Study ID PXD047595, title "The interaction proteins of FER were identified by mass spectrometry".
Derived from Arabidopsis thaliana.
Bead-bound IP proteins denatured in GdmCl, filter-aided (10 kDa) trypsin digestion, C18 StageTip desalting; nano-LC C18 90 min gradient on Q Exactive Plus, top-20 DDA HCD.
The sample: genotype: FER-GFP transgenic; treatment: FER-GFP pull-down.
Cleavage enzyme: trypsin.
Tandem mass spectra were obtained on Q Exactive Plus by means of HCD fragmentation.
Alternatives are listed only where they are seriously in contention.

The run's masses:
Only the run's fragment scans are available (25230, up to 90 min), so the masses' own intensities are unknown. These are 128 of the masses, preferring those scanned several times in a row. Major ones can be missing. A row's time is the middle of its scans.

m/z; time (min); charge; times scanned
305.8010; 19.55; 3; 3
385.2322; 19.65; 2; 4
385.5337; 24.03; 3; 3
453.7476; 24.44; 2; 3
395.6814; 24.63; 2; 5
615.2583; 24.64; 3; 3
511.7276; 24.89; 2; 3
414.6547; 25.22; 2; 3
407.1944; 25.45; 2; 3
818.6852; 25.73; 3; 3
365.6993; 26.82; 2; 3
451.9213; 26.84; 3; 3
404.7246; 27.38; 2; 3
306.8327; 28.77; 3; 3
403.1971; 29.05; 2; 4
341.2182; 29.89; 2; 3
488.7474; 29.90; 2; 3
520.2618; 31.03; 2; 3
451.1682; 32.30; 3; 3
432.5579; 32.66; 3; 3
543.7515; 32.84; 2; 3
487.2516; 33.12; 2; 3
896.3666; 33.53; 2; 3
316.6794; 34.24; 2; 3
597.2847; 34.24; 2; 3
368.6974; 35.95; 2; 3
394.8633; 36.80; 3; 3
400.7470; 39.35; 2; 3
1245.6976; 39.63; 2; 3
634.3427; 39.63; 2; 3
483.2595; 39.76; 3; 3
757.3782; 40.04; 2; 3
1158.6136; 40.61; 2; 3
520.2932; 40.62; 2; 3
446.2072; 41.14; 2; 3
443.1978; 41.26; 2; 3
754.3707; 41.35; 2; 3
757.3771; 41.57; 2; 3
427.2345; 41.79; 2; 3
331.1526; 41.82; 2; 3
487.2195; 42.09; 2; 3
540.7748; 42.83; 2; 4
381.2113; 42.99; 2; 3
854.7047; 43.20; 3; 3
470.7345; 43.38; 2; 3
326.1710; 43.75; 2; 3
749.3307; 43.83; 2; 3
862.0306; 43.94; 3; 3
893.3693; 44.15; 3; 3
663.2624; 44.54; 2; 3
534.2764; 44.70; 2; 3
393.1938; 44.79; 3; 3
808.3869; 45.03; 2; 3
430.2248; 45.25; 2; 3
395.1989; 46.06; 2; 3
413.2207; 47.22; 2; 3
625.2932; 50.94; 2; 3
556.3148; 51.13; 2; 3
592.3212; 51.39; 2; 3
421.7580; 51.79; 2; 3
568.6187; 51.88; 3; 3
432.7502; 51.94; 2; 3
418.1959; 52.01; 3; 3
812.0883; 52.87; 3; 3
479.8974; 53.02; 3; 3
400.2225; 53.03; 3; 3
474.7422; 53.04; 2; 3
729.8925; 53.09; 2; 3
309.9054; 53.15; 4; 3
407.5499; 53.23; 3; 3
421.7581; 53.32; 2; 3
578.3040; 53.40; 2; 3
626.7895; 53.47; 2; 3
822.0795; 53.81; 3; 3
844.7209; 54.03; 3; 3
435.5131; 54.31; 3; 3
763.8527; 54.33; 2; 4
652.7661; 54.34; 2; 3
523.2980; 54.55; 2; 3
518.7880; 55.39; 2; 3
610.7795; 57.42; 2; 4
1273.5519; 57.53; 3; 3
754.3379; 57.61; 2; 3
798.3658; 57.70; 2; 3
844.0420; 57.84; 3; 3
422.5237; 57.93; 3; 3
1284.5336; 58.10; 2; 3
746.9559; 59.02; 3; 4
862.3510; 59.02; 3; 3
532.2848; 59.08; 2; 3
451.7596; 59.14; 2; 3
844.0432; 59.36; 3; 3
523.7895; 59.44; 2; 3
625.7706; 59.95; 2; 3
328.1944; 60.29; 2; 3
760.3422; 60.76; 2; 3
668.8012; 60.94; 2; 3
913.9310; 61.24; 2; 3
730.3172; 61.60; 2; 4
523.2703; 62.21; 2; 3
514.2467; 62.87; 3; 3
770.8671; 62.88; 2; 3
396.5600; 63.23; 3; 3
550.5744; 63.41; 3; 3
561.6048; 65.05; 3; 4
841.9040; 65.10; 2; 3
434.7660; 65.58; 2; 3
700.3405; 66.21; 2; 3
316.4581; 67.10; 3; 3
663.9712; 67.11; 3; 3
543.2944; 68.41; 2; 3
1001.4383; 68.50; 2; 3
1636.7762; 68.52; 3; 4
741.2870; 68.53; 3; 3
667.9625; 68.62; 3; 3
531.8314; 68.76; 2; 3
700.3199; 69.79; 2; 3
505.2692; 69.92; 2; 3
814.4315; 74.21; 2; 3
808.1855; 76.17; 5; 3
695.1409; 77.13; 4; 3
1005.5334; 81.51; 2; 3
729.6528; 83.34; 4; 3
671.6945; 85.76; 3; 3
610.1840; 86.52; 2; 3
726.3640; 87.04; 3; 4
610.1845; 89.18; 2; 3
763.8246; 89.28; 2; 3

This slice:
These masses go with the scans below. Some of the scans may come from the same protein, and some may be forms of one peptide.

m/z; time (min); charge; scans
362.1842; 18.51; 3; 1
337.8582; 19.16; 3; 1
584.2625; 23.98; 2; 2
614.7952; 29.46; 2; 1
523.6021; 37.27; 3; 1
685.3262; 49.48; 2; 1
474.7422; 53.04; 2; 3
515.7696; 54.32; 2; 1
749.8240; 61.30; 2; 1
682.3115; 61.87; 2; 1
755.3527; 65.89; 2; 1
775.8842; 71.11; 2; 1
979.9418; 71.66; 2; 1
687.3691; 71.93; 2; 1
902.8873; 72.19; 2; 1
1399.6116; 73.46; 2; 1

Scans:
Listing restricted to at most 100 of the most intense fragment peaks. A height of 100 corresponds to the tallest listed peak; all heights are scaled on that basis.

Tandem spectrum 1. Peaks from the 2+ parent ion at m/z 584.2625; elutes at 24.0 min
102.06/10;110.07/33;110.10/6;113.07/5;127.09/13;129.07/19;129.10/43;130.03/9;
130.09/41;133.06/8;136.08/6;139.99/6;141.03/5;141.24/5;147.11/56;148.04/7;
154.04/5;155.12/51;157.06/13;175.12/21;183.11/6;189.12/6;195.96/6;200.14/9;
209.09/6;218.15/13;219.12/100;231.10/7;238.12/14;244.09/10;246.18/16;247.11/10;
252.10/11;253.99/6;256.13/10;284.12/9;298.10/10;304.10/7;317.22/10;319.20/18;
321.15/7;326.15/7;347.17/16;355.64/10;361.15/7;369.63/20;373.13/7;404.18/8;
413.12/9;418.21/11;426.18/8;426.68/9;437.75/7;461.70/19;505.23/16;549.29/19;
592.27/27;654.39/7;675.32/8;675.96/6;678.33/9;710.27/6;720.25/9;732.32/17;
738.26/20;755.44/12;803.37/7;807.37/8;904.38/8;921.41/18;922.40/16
Ranking:
  M(ox)VNEETETAK [99%]
From: Magnesium-chelatase subunit ChlD, chloroplastic (CHLD, Q9SJE1)
Fragment annotation:
- imm. E, 102.06
- y(1)-H2O, 129.10
- y(1)-NH3, 130.09
- y(1), 147.11
- b(2)-CH4SO, 183.11
- y(2)-H2O, 200.14
- y(2), 218.15
- a(2), 219.12
- b(2), 247.11
- y(3), 319.20
- b(3), 361.15
- int(NEE), 373.13
- y(5), 549.29
- y(6), 678.33
- y(7), 807.37

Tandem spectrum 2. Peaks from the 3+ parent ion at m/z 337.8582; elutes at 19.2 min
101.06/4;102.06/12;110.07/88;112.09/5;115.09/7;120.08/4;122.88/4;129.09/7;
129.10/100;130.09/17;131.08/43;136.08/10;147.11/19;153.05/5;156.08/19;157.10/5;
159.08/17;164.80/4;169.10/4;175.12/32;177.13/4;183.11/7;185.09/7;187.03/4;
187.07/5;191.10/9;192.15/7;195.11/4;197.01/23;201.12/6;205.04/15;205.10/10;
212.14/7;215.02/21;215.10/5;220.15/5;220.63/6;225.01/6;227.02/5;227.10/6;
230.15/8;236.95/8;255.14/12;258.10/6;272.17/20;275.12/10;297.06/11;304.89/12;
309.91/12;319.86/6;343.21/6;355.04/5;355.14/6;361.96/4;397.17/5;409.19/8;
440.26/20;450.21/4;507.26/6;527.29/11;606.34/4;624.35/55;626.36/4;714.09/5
Ranking:
  SATKPSPAPR [99%]
From: non-specific serine/threonine protein kinase (C24_LOCUS9561, A0A5S9X3M0)
Fragment annotation:
- imm. R-NH3, 112.09
- a(2), 131.08
- b(2), 159.08
- y(1), 175.12
- y(4)++, 220.63
- y(2)-NH3, 255.14
- y(2), 272.17
- y(3), 343.21
- y(4), 440.26
- y(5), 527.29
- y(6)-H2O, 606.34
- y(6), 624.35

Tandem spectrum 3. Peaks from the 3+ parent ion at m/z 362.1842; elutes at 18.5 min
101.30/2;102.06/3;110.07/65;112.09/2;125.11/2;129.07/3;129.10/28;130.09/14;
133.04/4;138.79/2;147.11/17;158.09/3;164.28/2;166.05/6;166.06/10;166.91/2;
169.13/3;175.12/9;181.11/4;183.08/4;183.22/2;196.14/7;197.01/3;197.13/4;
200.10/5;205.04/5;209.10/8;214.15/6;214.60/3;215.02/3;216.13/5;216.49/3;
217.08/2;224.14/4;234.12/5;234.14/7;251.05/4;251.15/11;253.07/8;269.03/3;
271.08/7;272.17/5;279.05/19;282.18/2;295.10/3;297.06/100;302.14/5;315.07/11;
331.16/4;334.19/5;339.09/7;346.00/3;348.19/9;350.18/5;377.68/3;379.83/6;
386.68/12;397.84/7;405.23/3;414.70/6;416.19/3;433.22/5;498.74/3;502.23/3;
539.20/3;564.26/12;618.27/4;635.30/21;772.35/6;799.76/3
Ranking:
  AQIHASENSK [99%]
From: Gamma carbonic anhydrase 2, mitochondrial (GAMMACA2, Q9C6B3)
Fragment annotation:
- imm. E, 102.06
- imm. H, 110.07
- y(1)-H2O, 129.10
- y(1)-NH3, 130.09
- y(1), 147.11
- b(2)-NH3, 183.08
- b(2), 200.10
- y(2)-H2O, 216.13
- y(2), 234.14
- y(3)-NH3, 331.16
- y(3), 348.19
- y(7)-H2O++, 377.68
- y(7)++, 386.68
- b(4)-NH3, 433.22
- y(9)-NH3++, 498.74
- y(5), 564.26
- y(6)-NH3, 618.27
- y(6), 635.30
- y(7), 772.35

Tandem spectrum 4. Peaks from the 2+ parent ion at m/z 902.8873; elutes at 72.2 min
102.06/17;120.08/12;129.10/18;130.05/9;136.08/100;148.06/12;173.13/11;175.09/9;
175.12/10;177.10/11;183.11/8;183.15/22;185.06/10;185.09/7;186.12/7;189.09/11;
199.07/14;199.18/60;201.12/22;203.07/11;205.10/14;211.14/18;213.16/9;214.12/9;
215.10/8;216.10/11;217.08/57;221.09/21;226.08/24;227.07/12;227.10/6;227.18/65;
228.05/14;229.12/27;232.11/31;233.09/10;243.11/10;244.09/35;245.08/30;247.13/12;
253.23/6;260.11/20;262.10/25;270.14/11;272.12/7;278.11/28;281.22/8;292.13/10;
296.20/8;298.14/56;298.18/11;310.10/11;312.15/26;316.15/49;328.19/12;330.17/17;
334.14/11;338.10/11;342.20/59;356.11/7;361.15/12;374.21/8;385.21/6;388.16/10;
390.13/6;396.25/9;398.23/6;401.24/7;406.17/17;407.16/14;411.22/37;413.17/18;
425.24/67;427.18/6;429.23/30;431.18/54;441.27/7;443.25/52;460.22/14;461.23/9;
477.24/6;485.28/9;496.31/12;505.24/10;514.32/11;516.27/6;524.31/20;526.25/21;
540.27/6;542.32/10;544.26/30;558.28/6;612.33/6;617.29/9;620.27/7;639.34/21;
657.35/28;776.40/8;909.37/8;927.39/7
Ranking:
  YGANVDGYSPIYNENE [90%]
From: Photosystem II 10 kDa polypeptide, chloroplastic (PSBR, P27202)
Fragment annotation:
- imm. E, 102.06
- y(1)-H2O, 130.05
- imm. Y, 136.08
- y(1), 148.06
- b(2), 221.09
- y(2)-H2O, 244.09
- y(2)-NH3, 245.08
- y(2), 262.10
- b(3), 292.13
- b(4)-H2O, 388.16
- b(4), 406.17
- a(5), 477.24
- b(5), 505.24
- b(6), 620.27
- b(9)-H2O, 909.37
- b(9), 927.39

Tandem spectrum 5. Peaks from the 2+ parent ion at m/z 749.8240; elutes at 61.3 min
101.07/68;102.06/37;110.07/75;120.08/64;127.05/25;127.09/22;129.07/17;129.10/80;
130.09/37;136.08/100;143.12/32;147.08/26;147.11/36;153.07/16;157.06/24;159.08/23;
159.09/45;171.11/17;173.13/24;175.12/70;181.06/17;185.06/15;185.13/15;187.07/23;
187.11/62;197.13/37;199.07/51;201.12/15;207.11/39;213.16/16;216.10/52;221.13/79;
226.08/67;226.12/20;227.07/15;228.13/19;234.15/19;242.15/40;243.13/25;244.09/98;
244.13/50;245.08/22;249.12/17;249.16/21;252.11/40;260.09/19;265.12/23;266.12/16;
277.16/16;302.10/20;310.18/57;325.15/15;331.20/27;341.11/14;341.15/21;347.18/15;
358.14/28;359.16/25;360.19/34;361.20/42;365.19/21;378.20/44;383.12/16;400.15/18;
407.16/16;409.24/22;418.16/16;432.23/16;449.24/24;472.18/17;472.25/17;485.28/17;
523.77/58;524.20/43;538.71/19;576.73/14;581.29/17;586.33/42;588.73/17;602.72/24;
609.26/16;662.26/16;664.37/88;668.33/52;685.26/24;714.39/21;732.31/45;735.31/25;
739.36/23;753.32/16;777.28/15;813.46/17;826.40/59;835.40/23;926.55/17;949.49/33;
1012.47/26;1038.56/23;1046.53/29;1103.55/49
Ranking:
  NENEWSASGDVYK [99%]
From: Photosystem II 10 kDa polypeptide, chloroplastic (PSBR, P27202)
Fragment annotation:
- imm. E, 102.06
- y(1)-H2O, 129.10
- y(1)-NH3, 130.09
- imm. Y, 136.08
- y(1), 147.11
- imm. W, 159.09
- a(2), 216.10
- b(2)-H2O, 226.08
- b(2)-NH3, 227.07
- b(2), 244.09
- int(SGD), 260.09
- y(2), 310.18
- b(3)-NH3, 341.11
- b(3), 358.14
- int(SGDV), 359.16
- y(3), 409.24
- y(5), 581.29
- y(6), 668.33
- y(7), 739.36
- y(8), 826.40
- y(9), 1012.47

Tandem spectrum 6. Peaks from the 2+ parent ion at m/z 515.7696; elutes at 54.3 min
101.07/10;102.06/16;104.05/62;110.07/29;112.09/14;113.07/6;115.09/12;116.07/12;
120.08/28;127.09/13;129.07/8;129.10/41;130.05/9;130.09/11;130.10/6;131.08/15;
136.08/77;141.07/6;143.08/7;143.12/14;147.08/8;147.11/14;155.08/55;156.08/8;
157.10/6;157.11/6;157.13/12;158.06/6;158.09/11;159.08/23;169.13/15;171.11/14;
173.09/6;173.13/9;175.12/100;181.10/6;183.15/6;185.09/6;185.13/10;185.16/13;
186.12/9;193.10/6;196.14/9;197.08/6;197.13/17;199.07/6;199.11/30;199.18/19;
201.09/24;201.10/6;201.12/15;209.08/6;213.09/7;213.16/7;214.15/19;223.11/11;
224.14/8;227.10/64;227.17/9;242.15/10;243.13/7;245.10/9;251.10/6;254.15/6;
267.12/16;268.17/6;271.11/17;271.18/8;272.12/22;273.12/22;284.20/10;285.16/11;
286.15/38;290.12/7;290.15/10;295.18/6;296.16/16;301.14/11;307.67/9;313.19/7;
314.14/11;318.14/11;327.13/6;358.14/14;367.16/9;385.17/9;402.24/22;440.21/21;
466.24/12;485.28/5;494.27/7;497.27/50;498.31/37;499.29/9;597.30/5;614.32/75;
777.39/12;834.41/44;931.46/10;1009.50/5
Ranking:
  VPGYPDNIR [99%]
From: Protein STRICTOSIDINE SYNTHASE-LIKE 9 (SSL9, Q9M1J6)
Fragment annotation:
- imm. R-NH3, 112.09
- imm. Y, 136.08
- y(1)-H2O, 157.11
- y(1)-NH3, 158.09
- a(2), 169.13
- y(1), 175.12
- b(2), 197.13
- b(3), 254.15
- y(2)-NH3, 271.18
- y(5)++, 307.67
- int(PGY), 318.14
- int(PDN), 327.13
- y(3), 402.24
- int(PDNI), 440.21
- y(8)++, 466.24
- y(5)-NH3, 597.30
- y(5), 614.32
- y(6), 777.39
- y(7), 834.41
- y(8), 931.46

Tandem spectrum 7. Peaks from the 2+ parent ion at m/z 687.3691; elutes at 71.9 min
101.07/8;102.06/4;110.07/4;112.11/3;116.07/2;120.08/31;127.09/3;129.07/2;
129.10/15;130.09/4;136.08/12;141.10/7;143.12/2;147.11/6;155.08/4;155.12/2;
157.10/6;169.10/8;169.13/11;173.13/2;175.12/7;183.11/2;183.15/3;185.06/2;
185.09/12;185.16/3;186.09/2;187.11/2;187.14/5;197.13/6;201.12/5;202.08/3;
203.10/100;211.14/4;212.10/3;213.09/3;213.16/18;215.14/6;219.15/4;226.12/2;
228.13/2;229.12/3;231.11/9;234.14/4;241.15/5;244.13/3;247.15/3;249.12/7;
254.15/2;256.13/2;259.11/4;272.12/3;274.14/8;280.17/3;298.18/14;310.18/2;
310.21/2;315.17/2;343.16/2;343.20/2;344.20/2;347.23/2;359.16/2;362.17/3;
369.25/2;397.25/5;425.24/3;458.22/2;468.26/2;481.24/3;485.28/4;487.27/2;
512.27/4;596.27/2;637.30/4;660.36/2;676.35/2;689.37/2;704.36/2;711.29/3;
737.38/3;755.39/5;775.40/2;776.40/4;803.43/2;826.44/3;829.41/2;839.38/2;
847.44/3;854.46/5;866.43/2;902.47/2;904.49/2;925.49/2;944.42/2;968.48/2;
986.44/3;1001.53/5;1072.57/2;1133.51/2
Ranking:
  SPLVDKDVFVAPS [99%]
From: Gamma carbonic anhydrase 2, mitochondrial (GAMMACA2, Q9C6B3)
Fragment annotation:
- imm. F, 120.08
- int(AP-CO), 141.10
- a(2), 157.10
- int(AP), 169.10
- int(PL-CO), 183.15
- b(2), 185.09
- int(LV-CO), 185.16
- y(2), 203.10
- int(PL), 211.14
- int(LV), 213.16
- int(VF-CO), 219.15
- int(DK), 244.13
- int(VF), 247.15
- y(3)-H2O, 256.13
- y(3), 274.14
- b(3)-H2O, 280.17
- b(3), 298.18
- int(PLV), 310.21
- int(VDK), 343.20
- int(DKD), 359.16
- int(DVF), 362.17
- a(4), 369.25
- b(4), 397.25
- int(PLVD), 425.24
- int(VDKD), 458.22
- b(5), 512.27
- b(7)-H2O, 737.38
- b(7), 755.39
- b(8), 854.46
- b(9), 1001.53

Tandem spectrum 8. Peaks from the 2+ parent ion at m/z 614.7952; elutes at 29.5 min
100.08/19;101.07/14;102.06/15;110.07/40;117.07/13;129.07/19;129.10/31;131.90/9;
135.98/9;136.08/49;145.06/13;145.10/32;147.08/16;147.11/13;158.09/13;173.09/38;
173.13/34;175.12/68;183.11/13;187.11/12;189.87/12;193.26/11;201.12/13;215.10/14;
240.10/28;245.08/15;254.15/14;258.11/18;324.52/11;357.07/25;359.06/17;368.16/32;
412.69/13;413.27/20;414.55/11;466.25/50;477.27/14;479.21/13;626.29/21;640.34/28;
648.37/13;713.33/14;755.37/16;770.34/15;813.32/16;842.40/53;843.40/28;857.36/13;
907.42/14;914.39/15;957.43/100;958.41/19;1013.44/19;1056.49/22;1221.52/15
Ranking:
  ATVDSDYSSKR [99%]
From: Multiple organellar RNA editing factor 9, chloroplastic (MORF9, Q9LPZ1)
Fragment annotation:
- imm. Y, 136.08
- a(2), 145.10
- y(1)-NH3, 158.09
- b(2), 173.09
- y(1), 175.12
- b(3)-H2O, 254.15
- y(7)-H2O++, 412.69
- y(4), 477.27
- y(8)++, 479.21
- y(5), 640.34
- y(6), 755.37
- y(7), 842.40
- y(8), 957.43
- y(9), 1056.49

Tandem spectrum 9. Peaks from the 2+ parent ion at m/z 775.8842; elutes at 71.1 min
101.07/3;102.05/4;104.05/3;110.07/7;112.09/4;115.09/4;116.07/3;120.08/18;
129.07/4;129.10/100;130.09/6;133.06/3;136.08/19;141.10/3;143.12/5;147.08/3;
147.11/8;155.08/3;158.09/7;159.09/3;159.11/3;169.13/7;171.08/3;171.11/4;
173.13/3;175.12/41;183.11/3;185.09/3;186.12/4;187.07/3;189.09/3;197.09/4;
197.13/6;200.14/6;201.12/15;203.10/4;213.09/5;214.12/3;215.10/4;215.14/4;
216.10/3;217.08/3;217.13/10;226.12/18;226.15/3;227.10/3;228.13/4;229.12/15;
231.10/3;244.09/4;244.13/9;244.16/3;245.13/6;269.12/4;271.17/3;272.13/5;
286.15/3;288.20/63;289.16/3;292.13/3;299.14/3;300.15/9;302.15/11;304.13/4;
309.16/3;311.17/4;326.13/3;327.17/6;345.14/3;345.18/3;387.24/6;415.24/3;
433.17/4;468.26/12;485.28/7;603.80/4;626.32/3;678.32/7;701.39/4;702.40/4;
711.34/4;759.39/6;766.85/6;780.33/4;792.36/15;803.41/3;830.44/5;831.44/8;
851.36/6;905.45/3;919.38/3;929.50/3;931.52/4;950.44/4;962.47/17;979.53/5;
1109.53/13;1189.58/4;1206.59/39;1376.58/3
Ranking:
  TDKPFGINGSMDLR [99%]
From: Photosystem II 10 kDa polypeptide, chloroplastic (PSBR, P27202)
Fragment annotation:
- imm. M, 104.05
- imm. R-NH3, 112.09
- imm. F, 120.08
- y(1)-NH3, 158.09
- y(1), 175.12
- a(2), 189.09
- b(2), 217.08
- y(2)-NH3, 271.17
- y(2), 288.20
- int(PFG), 302.15
- b(3)-H2O, 327.17
- b(3), 345.18
- y(11)++, 603.80
- y(6), 678.32
- y(7), 792.36
- y(8), 905.45
- y(9), 962.47
- y(10), 1109.53
- y(11), 1206.59

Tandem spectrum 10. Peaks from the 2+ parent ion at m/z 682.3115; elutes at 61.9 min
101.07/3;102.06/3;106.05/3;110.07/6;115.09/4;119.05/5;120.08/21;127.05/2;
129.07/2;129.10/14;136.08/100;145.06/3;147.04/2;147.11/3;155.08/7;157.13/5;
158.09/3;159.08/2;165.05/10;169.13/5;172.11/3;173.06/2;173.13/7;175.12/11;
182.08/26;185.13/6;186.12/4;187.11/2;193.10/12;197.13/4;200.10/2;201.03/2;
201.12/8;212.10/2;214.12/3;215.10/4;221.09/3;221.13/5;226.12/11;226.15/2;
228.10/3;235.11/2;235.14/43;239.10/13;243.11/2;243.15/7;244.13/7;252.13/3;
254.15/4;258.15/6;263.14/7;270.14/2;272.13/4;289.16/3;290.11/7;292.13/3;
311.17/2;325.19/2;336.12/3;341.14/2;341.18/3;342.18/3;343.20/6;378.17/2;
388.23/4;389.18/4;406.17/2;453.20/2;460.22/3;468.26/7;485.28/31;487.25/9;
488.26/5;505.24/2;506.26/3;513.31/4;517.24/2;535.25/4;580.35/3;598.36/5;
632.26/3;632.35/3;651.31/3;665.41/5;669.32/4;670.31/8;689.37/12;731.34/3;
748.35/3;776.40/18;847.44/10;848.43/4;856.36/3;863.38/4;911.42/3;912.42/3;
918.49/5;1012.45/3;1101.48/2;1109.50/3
Ranking:
  YVDKYGANVDGY [85%]
  anything else [15%]
From: Photosystem II 10 kDa polypeptide, chloroplastic (PSBR, P27202)
Fragment annotation:
- imm. Y, 136.08
- y(1), 182.08
- y(2)-H2O, 221.09
- a(2), 235.14
- y(2), 239.10
- int(GAN), 243.11
- b(2), 263.14
- int(YGA), 292.13
- y(3)-H2O, 336.12
- int(GANV), 342.18
- b(3), 378.17
- int(YGAN), 406.17
- y(4), 453.20
- b(4)-H2O, 488.26
- b(4), 506.26
- b(5)-H2O, 651.31
- b(5), 669.32
- b(8), 911.42
- b(8) isotope, 912.42
- y(10), 1101.48

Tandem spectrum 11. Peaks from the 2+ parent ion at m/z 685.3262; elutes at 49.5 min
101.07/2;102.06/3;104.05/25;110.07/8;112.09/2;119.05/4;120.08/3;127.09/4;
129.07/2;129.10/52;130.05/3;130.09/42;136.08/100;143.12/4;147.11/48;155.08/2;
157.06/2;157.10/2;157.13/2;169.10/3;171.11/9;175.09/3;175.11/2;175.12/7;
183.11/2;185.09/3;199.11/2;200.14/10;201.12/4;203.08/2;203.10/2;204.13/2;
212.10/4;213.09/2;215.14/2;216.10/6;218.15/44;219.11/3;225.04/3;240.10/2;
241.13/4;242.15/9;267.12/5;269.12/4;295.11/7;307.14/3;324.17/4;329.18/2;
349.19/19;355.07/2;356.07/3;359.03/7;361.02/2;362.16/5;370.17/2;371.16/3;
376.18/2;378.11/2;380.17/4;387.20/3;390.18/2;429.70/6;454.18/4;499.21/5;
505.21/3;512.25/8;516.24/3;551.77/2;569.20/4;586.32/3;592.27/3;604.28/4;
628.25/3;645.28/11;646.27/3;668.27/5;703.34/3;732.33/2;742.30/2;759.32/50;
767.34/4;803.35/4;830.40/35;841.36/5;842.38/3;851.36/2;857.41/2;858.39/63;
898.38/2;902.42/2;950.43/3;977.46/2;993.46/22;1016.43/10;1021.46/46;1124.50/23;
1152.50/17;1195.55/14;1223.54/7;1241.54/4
Ranking:
  (ac)-STREENVYMAK [99%]
From: 14-3-3-like protein GF14 psi (GRF3, P42644)
Fragment annotation:
- a(1), 102.06
- imm. M, 104.05
- imm. R-NH3, 112.09
- y(1)-H2O, 129.10
- b(1), 130.05
- y(1)-NH3, 130.09
- imm. Y, 136.08
- y(1), 147.11
- int(MA-CO), 175.09
- y(2)-H2O, 200.14
- y(2)-NH3, 201.12
- int(MA), 203.08
- a(2), 203.10
- b(2)-H2O, 213.09
- y(2), 218.15
- int(YM-CO), 267.12
- int(YM), 295.11
- y(3), 349.19
- b(3)-NH3, 370.17
- b(6)-H2O++, 371.16
- b(6)++, 380.17
- b(3), 387.20
- b(7)++, 429.70
- b(4)-NH3, 499.21
- y(4), 512.25
- b(4), 516.24
- b(5)-NH3, 628.25
- b(5), 645.28
- b(6)-NH3, 742.30
- b(6), 759.32
- a(7), 830.40
- b(7)-NH3, 841.36
- b(7), 858.39
- a(8), 993.46
- b(8), 1021.46
- a(9), 1124.50
- b(9), 1152.50
- b(10), 1223.54

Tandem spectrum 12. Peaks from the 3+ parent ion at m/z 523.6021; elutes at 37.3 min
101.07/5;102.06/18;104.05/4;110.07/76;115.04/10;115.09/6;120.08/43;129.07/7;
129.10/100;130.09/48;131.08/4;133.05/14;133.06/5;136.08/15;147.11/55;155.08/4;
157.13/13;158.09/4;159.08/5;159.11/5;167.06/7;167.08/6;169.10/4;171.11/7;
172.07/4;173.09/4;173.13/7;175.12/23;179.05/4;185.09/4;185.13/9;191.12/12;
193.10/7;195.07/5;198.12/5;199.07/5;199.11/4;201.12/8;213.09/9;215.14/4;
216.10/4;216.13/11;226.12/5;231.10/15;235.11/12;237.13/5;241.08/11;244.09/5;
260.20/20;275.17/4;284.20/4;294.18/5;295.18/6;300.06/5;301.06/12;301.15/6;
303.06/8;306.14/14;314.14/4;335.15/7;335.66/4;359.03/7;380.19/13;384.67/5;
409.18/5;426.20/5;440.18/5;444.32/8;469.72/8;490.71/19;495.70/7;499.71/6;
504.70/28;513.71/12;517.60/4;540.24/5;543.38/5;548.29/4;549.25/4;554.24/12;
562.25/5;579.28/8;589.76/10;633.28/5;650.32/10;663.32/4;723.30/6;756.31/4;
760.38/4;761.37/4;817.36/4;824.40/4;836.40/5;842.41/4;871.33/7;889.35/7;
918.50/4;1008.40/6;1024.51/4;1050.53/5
Ranking:
  EESKGNEDHVAIIK [90%]
From: 14-3-3-like protein GF14 psi (GRF3, P42644)
Fragment annotation:
- a(1), 102.06
- imm. H, 110.07
- y(1)-H2O, 129.10
- y(1)-NH3, 130.09
- y(1), 147.11
- a(2), 231.10
- b(2)-H2O, 241.08
- y(2), 260.20
- int(VAI), 284.20
- b(6)-H2O++, 314.14
- y(4), 444.32
- b(9)-H2O++, 504.70
- b(9)++, 513.71
- precursor-H2O+++, 517.60
- y(5), 543.38
- y(10)++, 548.29
- b(10)-H2O++, 554.24
- b(11)-H2O++, 589.76
- b(7)-H2O, 756.31
- b(8)-H2O, 871.33
- b(8), 889.35
- b(9)-H2O, 1008.40

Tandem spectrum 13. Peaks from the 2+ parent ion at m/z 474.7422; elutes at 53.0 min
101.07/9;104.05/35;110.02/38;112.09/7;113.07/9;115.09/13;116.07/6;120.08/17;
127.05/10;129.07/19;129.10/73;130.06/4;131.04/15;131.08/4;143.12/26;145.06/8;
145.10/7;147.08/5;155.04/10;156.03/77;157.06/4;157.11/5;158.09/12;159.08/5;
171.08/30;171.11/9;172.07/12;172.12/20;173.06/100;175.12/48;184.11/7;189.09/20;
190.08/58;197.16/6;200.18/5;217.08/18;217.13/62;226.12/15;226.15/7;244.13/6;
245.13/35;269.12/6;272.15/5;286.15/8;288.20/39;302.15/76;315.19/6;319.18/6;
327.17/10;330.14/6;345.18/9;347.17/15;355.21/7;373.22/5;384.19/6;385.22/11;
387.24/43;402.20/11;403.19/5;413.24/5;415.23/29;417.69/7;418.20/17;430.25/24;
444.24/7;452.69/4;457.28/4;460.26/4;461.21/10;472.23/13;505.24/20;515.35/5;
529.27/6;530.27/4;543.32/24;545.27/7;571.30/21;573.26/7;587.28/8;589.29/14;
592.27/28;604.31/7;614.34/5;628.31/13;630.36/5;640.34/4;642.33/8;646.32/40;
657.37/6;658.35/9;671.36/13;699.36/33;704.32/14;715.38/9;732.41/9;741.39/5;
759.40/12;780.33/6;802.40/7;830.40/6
Against scan 9, this peptide measures about 602.28 Da lighter. Recurring here: scan 9's b(2) and b(3). Shifted by that mass: that scan's y(7) to 190.08 (y(2) here), y(11) to 604.31 (y(6) here).
Ranking:
  TDKPFGING [98%]
From: Photosystem II 10 kDa polypeptide, chloroplastic (PSBR, P27202)
Fragment annotation:
- imm. F, 120.08
- y(2)-H2O, 172.07
- y(2)-NH3, 173.06
- a(2), 189.09
- y(2), 190.08
- b(2), 217.08
- b(5)-H2O++, 286.15
- int(PFG), 302.15
- b(3)-H2O, 327.17
- b(3), 345.18
- int(KPF), 373.22
- int(PFGI), 415.23
- int(KPFG), 430.25
- int(PFGIN), 529.27
- y(6)-NH3, 587.28
- b(5), 589.29
- y(6), 604.31
- b(6)-H2O, 628.31
- b(6), 646.32
- y(7)-NH3, 715.38
- y(7), 732.41
- b(7)-H2O, 741.39
- b(7), 759.40
- y(8)-NH3, 830.40

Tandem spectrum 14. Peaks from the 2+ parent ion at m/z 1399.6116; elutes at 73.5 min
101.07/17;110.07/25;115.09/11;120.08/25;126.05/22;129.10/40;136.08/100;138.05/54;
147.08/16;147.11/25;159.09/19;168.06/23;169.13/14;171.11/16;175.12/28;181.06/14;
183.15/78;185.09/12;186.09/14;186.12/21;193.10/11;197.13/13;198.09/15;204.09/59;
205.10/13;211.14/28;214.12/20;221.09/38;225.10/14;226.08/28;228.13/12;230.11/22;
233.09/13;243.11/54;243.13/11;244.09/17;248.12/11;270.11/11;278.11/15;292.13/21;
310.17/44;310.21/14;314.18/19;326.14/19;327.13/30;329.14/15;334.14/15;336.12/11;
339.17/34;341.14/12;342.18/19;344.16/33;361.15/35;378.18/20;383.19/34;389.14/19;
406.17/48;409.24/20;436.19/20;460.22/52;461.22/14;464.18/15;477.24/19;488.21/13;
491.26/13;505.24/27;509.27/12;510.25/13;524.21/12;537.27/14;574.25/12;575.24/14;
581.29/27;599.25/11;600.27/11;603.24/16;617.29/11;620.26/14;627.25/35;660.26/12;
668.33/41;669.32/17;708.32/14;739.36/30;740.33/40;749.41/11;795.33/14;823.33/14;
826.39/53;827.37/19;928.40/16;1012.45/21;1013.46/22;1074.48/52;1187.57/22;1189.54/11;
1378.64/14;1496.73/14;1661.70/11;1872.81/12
Relative to scan 4, the neutral mass is about 993.45 Da heavier. Shared peaks include scan 4's b(2), b(3), b(4), b(5) and b(6).
Ranking:
  YGANVDGYSPIYNENEWSASGDVYK [99%]
From: Photosystem II 10 kDa polypeptide, chloroplastic (PSBR, P27202)
Fragment annotation:
- y(1)-H2O, 129.10
- imm. Y, 136.08
- y(1), 147.11
- imm. W, 159.09
- a(2), 193.10
- b(2), 221.09
- int(GAN), 243.11
- b(3), 292.13
- y(2), 310.17
- int(NVD), 329.14
- int(DGY), 336.12
- int(GANV), 342.18
- a(4), 378.18
- b(4)-NH3, 389.14
- b(4), 406.17
- y(3), 409.24
- a(5), 477.24
- b(5)-NH3, 488.21
- b(5), 505.24
- y(5), 581.29
- b(6)-NH3, 603.24
- int(PIYNE), 617.29
- b(6), 620.26
- b(7)-NH3, 660.26
- y(6), 668.33
- y(7), 739.36
- b(8)-NH3, 823.33
- y(8), 826.39
- y(9), 1012.45
- y(9) isotope, 1013.46
- y(14), 1661.70

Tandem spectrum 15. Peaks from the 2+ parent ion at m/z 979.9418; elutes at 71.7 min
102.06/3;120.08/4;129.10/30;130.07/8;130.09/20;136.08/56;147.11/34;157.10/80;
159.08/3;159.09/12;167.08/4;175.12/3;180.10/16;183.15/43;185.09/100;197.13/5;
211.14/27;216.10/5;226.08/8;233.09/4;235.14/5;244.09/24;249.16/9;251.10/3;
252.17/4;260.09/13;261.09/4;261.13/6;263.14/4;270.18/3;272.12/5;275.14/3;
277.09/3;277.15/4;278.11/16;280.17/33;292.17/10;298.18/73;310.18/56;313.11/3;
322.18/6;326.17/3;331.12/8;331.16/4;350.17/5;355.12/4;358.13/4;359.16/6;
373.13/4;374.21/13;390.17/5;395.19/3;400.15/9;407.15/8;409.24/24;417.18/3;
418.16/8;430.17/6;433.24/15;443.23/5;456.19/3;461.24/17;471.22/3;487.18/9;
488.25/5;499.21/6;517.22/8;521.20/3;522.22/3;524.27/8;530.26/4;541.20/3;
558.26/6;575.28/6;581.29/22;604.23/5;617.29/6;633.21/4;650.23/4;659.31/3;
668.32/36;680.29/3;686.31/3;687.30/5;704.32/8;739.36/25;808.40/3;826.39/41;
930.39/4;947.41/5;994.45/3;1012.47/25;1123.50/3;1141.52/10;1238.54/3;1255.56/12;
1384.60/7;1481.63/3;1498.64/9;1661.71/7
Relative to scan 5, the neutral mass is about 460.24 Da heavier. The peaks in common include scan 5's y(1), y(2), y(3), y(5), y(6), y(7), y(8) and y(9). Shifted by that mass: scan 5's b(2) to 704.32 (b(6) here).
Ranking:
  SPIYNENEWSASGDVYK [99%]
From: Photosystem II 10 kDa polypeptide, chloroplastic (PSBR, P27202)
Fragment annotation:
- imm. E, 102.06
- y(1)-H2O, 129.10
- y(1)-NH3, 130.09
- imm. Y, 136.08
- y(1), 147.11
- a(2), 157.10
- int(SA), 159.08
- imm. W, 159.09
- b(2)-H2O, 167.08
- int(PI-CO), 183.15
- b(2), 185.09
- int(PI), 211.14
- int(ASG), 216.10
- int(NE-H2O), 226.08
- int(VY-CO), 235.14
- int(NE), 244.09
- int(IY-CO), 249.16
- int(SGD), 260.09
- int(VY), 263.14
- a(3), 270.18
- int(GDV), 272.12
- int(IY), 277.15
- int(YN), 278.11
- b(3)-H2O, 280.17
- y(2)-H2O, 292.17
- b(3), 298.18
- y(2), 310.18
- int(ASGD), 331.12
- int(ENE-H2O), 355.12
- int(NEN), 358.13
- int(SGDV), 359.16
- int(ENE), 373.13
- int(PIY), 374.21
- int(YNE), 407.15
- y(3), 409.24
- int(NEW), 430.17
- a(4), 433.24
- b(4)-H2O, 443.23
- b(4), 461.24
- int(NENE), 487.18
- int(PIYN), 488.25
- int(YNEN), 521.20
- y(4), 524.27
- b(5)-NH3, 558.26
- b(5), 575.28
- y(5), 581.29
- int(PIYNE), 617.29
- y(6), 668.32
- b(6)-H2O, 686.31
- b(6)-NH3, 687.30
- b(6), 704.32
- y(7), 739.36
- y(8), 826.39
- b(8)-NH3, 930.39
- b(8), 947.41
- y(9), 1012.47
- y(10)-H2O, 1123.50
- y(10), 1141.52
- y(11), 1255.56
- y(12), 1384.60
- y(13), 1498.64
- y(14), 1661.71

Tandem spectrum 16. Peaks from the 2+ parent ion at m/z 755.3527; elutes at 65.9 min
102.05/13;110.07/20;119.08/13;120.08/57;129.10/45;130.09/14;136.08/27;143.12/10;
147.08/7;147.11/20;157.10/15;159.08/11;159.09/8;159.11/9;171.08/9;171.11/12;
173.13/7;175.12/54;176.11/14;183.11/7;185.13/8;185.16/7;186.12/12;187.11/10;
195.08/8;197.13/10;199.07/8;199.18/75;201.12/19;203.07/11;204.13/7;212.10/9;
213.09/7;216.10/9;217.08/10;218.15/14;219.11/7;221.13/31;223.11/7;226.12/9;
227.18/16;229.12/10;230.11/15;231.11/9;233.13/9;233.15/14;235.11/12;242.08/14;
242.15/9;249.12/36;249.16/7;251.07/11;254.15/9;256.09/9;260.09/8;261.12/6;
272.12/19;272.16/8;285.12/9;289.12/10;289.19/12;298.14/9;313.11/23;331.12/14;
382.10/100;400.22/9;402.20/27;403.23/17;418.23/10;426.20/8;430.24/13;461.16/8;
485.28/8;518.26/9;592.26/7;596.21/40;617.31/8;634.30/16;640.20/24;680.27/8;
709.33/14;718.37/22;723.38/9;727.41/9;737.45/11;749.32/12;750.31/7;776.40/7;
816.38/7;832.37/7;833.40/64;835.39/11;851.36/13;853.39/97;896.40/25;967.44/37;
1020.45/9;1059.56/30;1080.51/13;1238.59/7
Ranking:
  VGDSALAFDSEEAAK [90%]
From: NADH dehydrogenase [ubiquinone] iron-sulfur protein 4, mitochondrial (FRO1, Q9FJW4)
Fragment annotation:
- imm. E, 102.05
- imm. F, 120.08
- a(2), 129.10
- y(1)-NH3, 130.09
- y(1), 147.11
- b(2), 157.10
- y(2)-NH3, 201.12
- y(2), 218.15
- int(GDS-H2O), 242.08
- int(GDS), 260.09
- b(3), 272.12
- y(3)-NH3, 272.16
- y(3), 289.19
- int(GDSA), 331.12
- y(4)-H2O, 400.22
- y(4), 418.23
- y(6), 634.30
- y(7), 749.32
- y(8), 896.40
- y(9), 967.44
- y(10), 1080.51
- y(12), 1238.59

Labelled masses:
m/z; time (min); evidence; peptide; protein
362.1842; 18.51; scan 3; AQIHASENSK; GAMMACA2
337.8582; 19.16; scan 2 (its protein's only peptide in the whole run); SATKPSPAPR; non-specific serine/threonine protein kinase (A0A5S9X3M0) (rests on one peptide)
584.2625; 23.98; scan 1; M(ox)VNEETETAK; CHLD
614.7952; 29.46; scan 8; ATVDSDYSSKR; MORF9
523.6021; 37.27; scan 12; EESKGNEDHVAIIK; GRF3
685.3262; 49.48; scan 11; (ac)-STREENVYMAK; GRF3
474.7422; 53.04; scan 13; TDKPFGING; PSBR
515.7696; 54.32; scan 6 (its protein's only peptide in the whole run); VPGYPDNIR; SSL9 (rests on one peptide)
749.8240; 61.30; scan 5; NENEWSASGDVYK; PSBR
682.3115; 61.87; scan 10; YVDKYGANVDGY; PSBR
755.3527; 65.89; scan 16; VGDSALAFDSEEAAK; FRO1
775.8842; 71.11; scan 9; TDKPFGINGSMDLR; PSBR
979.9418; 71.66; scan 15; SPIYNENEWSASGDVYK; PSBR
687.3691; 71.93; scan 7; SPLVDKDVFVAPS; GAMMACA2
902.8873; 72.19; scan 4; YGANVDGYSPIYNENE; PSBR
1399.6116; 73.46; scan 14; YGANVDGYSPIYNENEWSASGDVYK; PSBR

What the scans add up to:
- Scans 3 and 7: 2 peptides of Gamma carbonic anhydrase 2, mitochondrial (GAMMACA2, Q9C6B3). These scans cover residues 52-64 and 211-220 of its 278 residues.
- Scans 4, 5, 9, 10, 13, 14 and 15: 7 peptides of Photosystem II 10 kDa polypeptide, chloroplastic (PSBR, P27202). These scans cover residues 49-62 and 80-108 of its 140 residues.
- Scans 11 and 12: 2 peptides of 14-3-3-like protein GF14 psi (GRF3, P42644). These scans cover residues 2-12 and 72-85 of its 255 residues.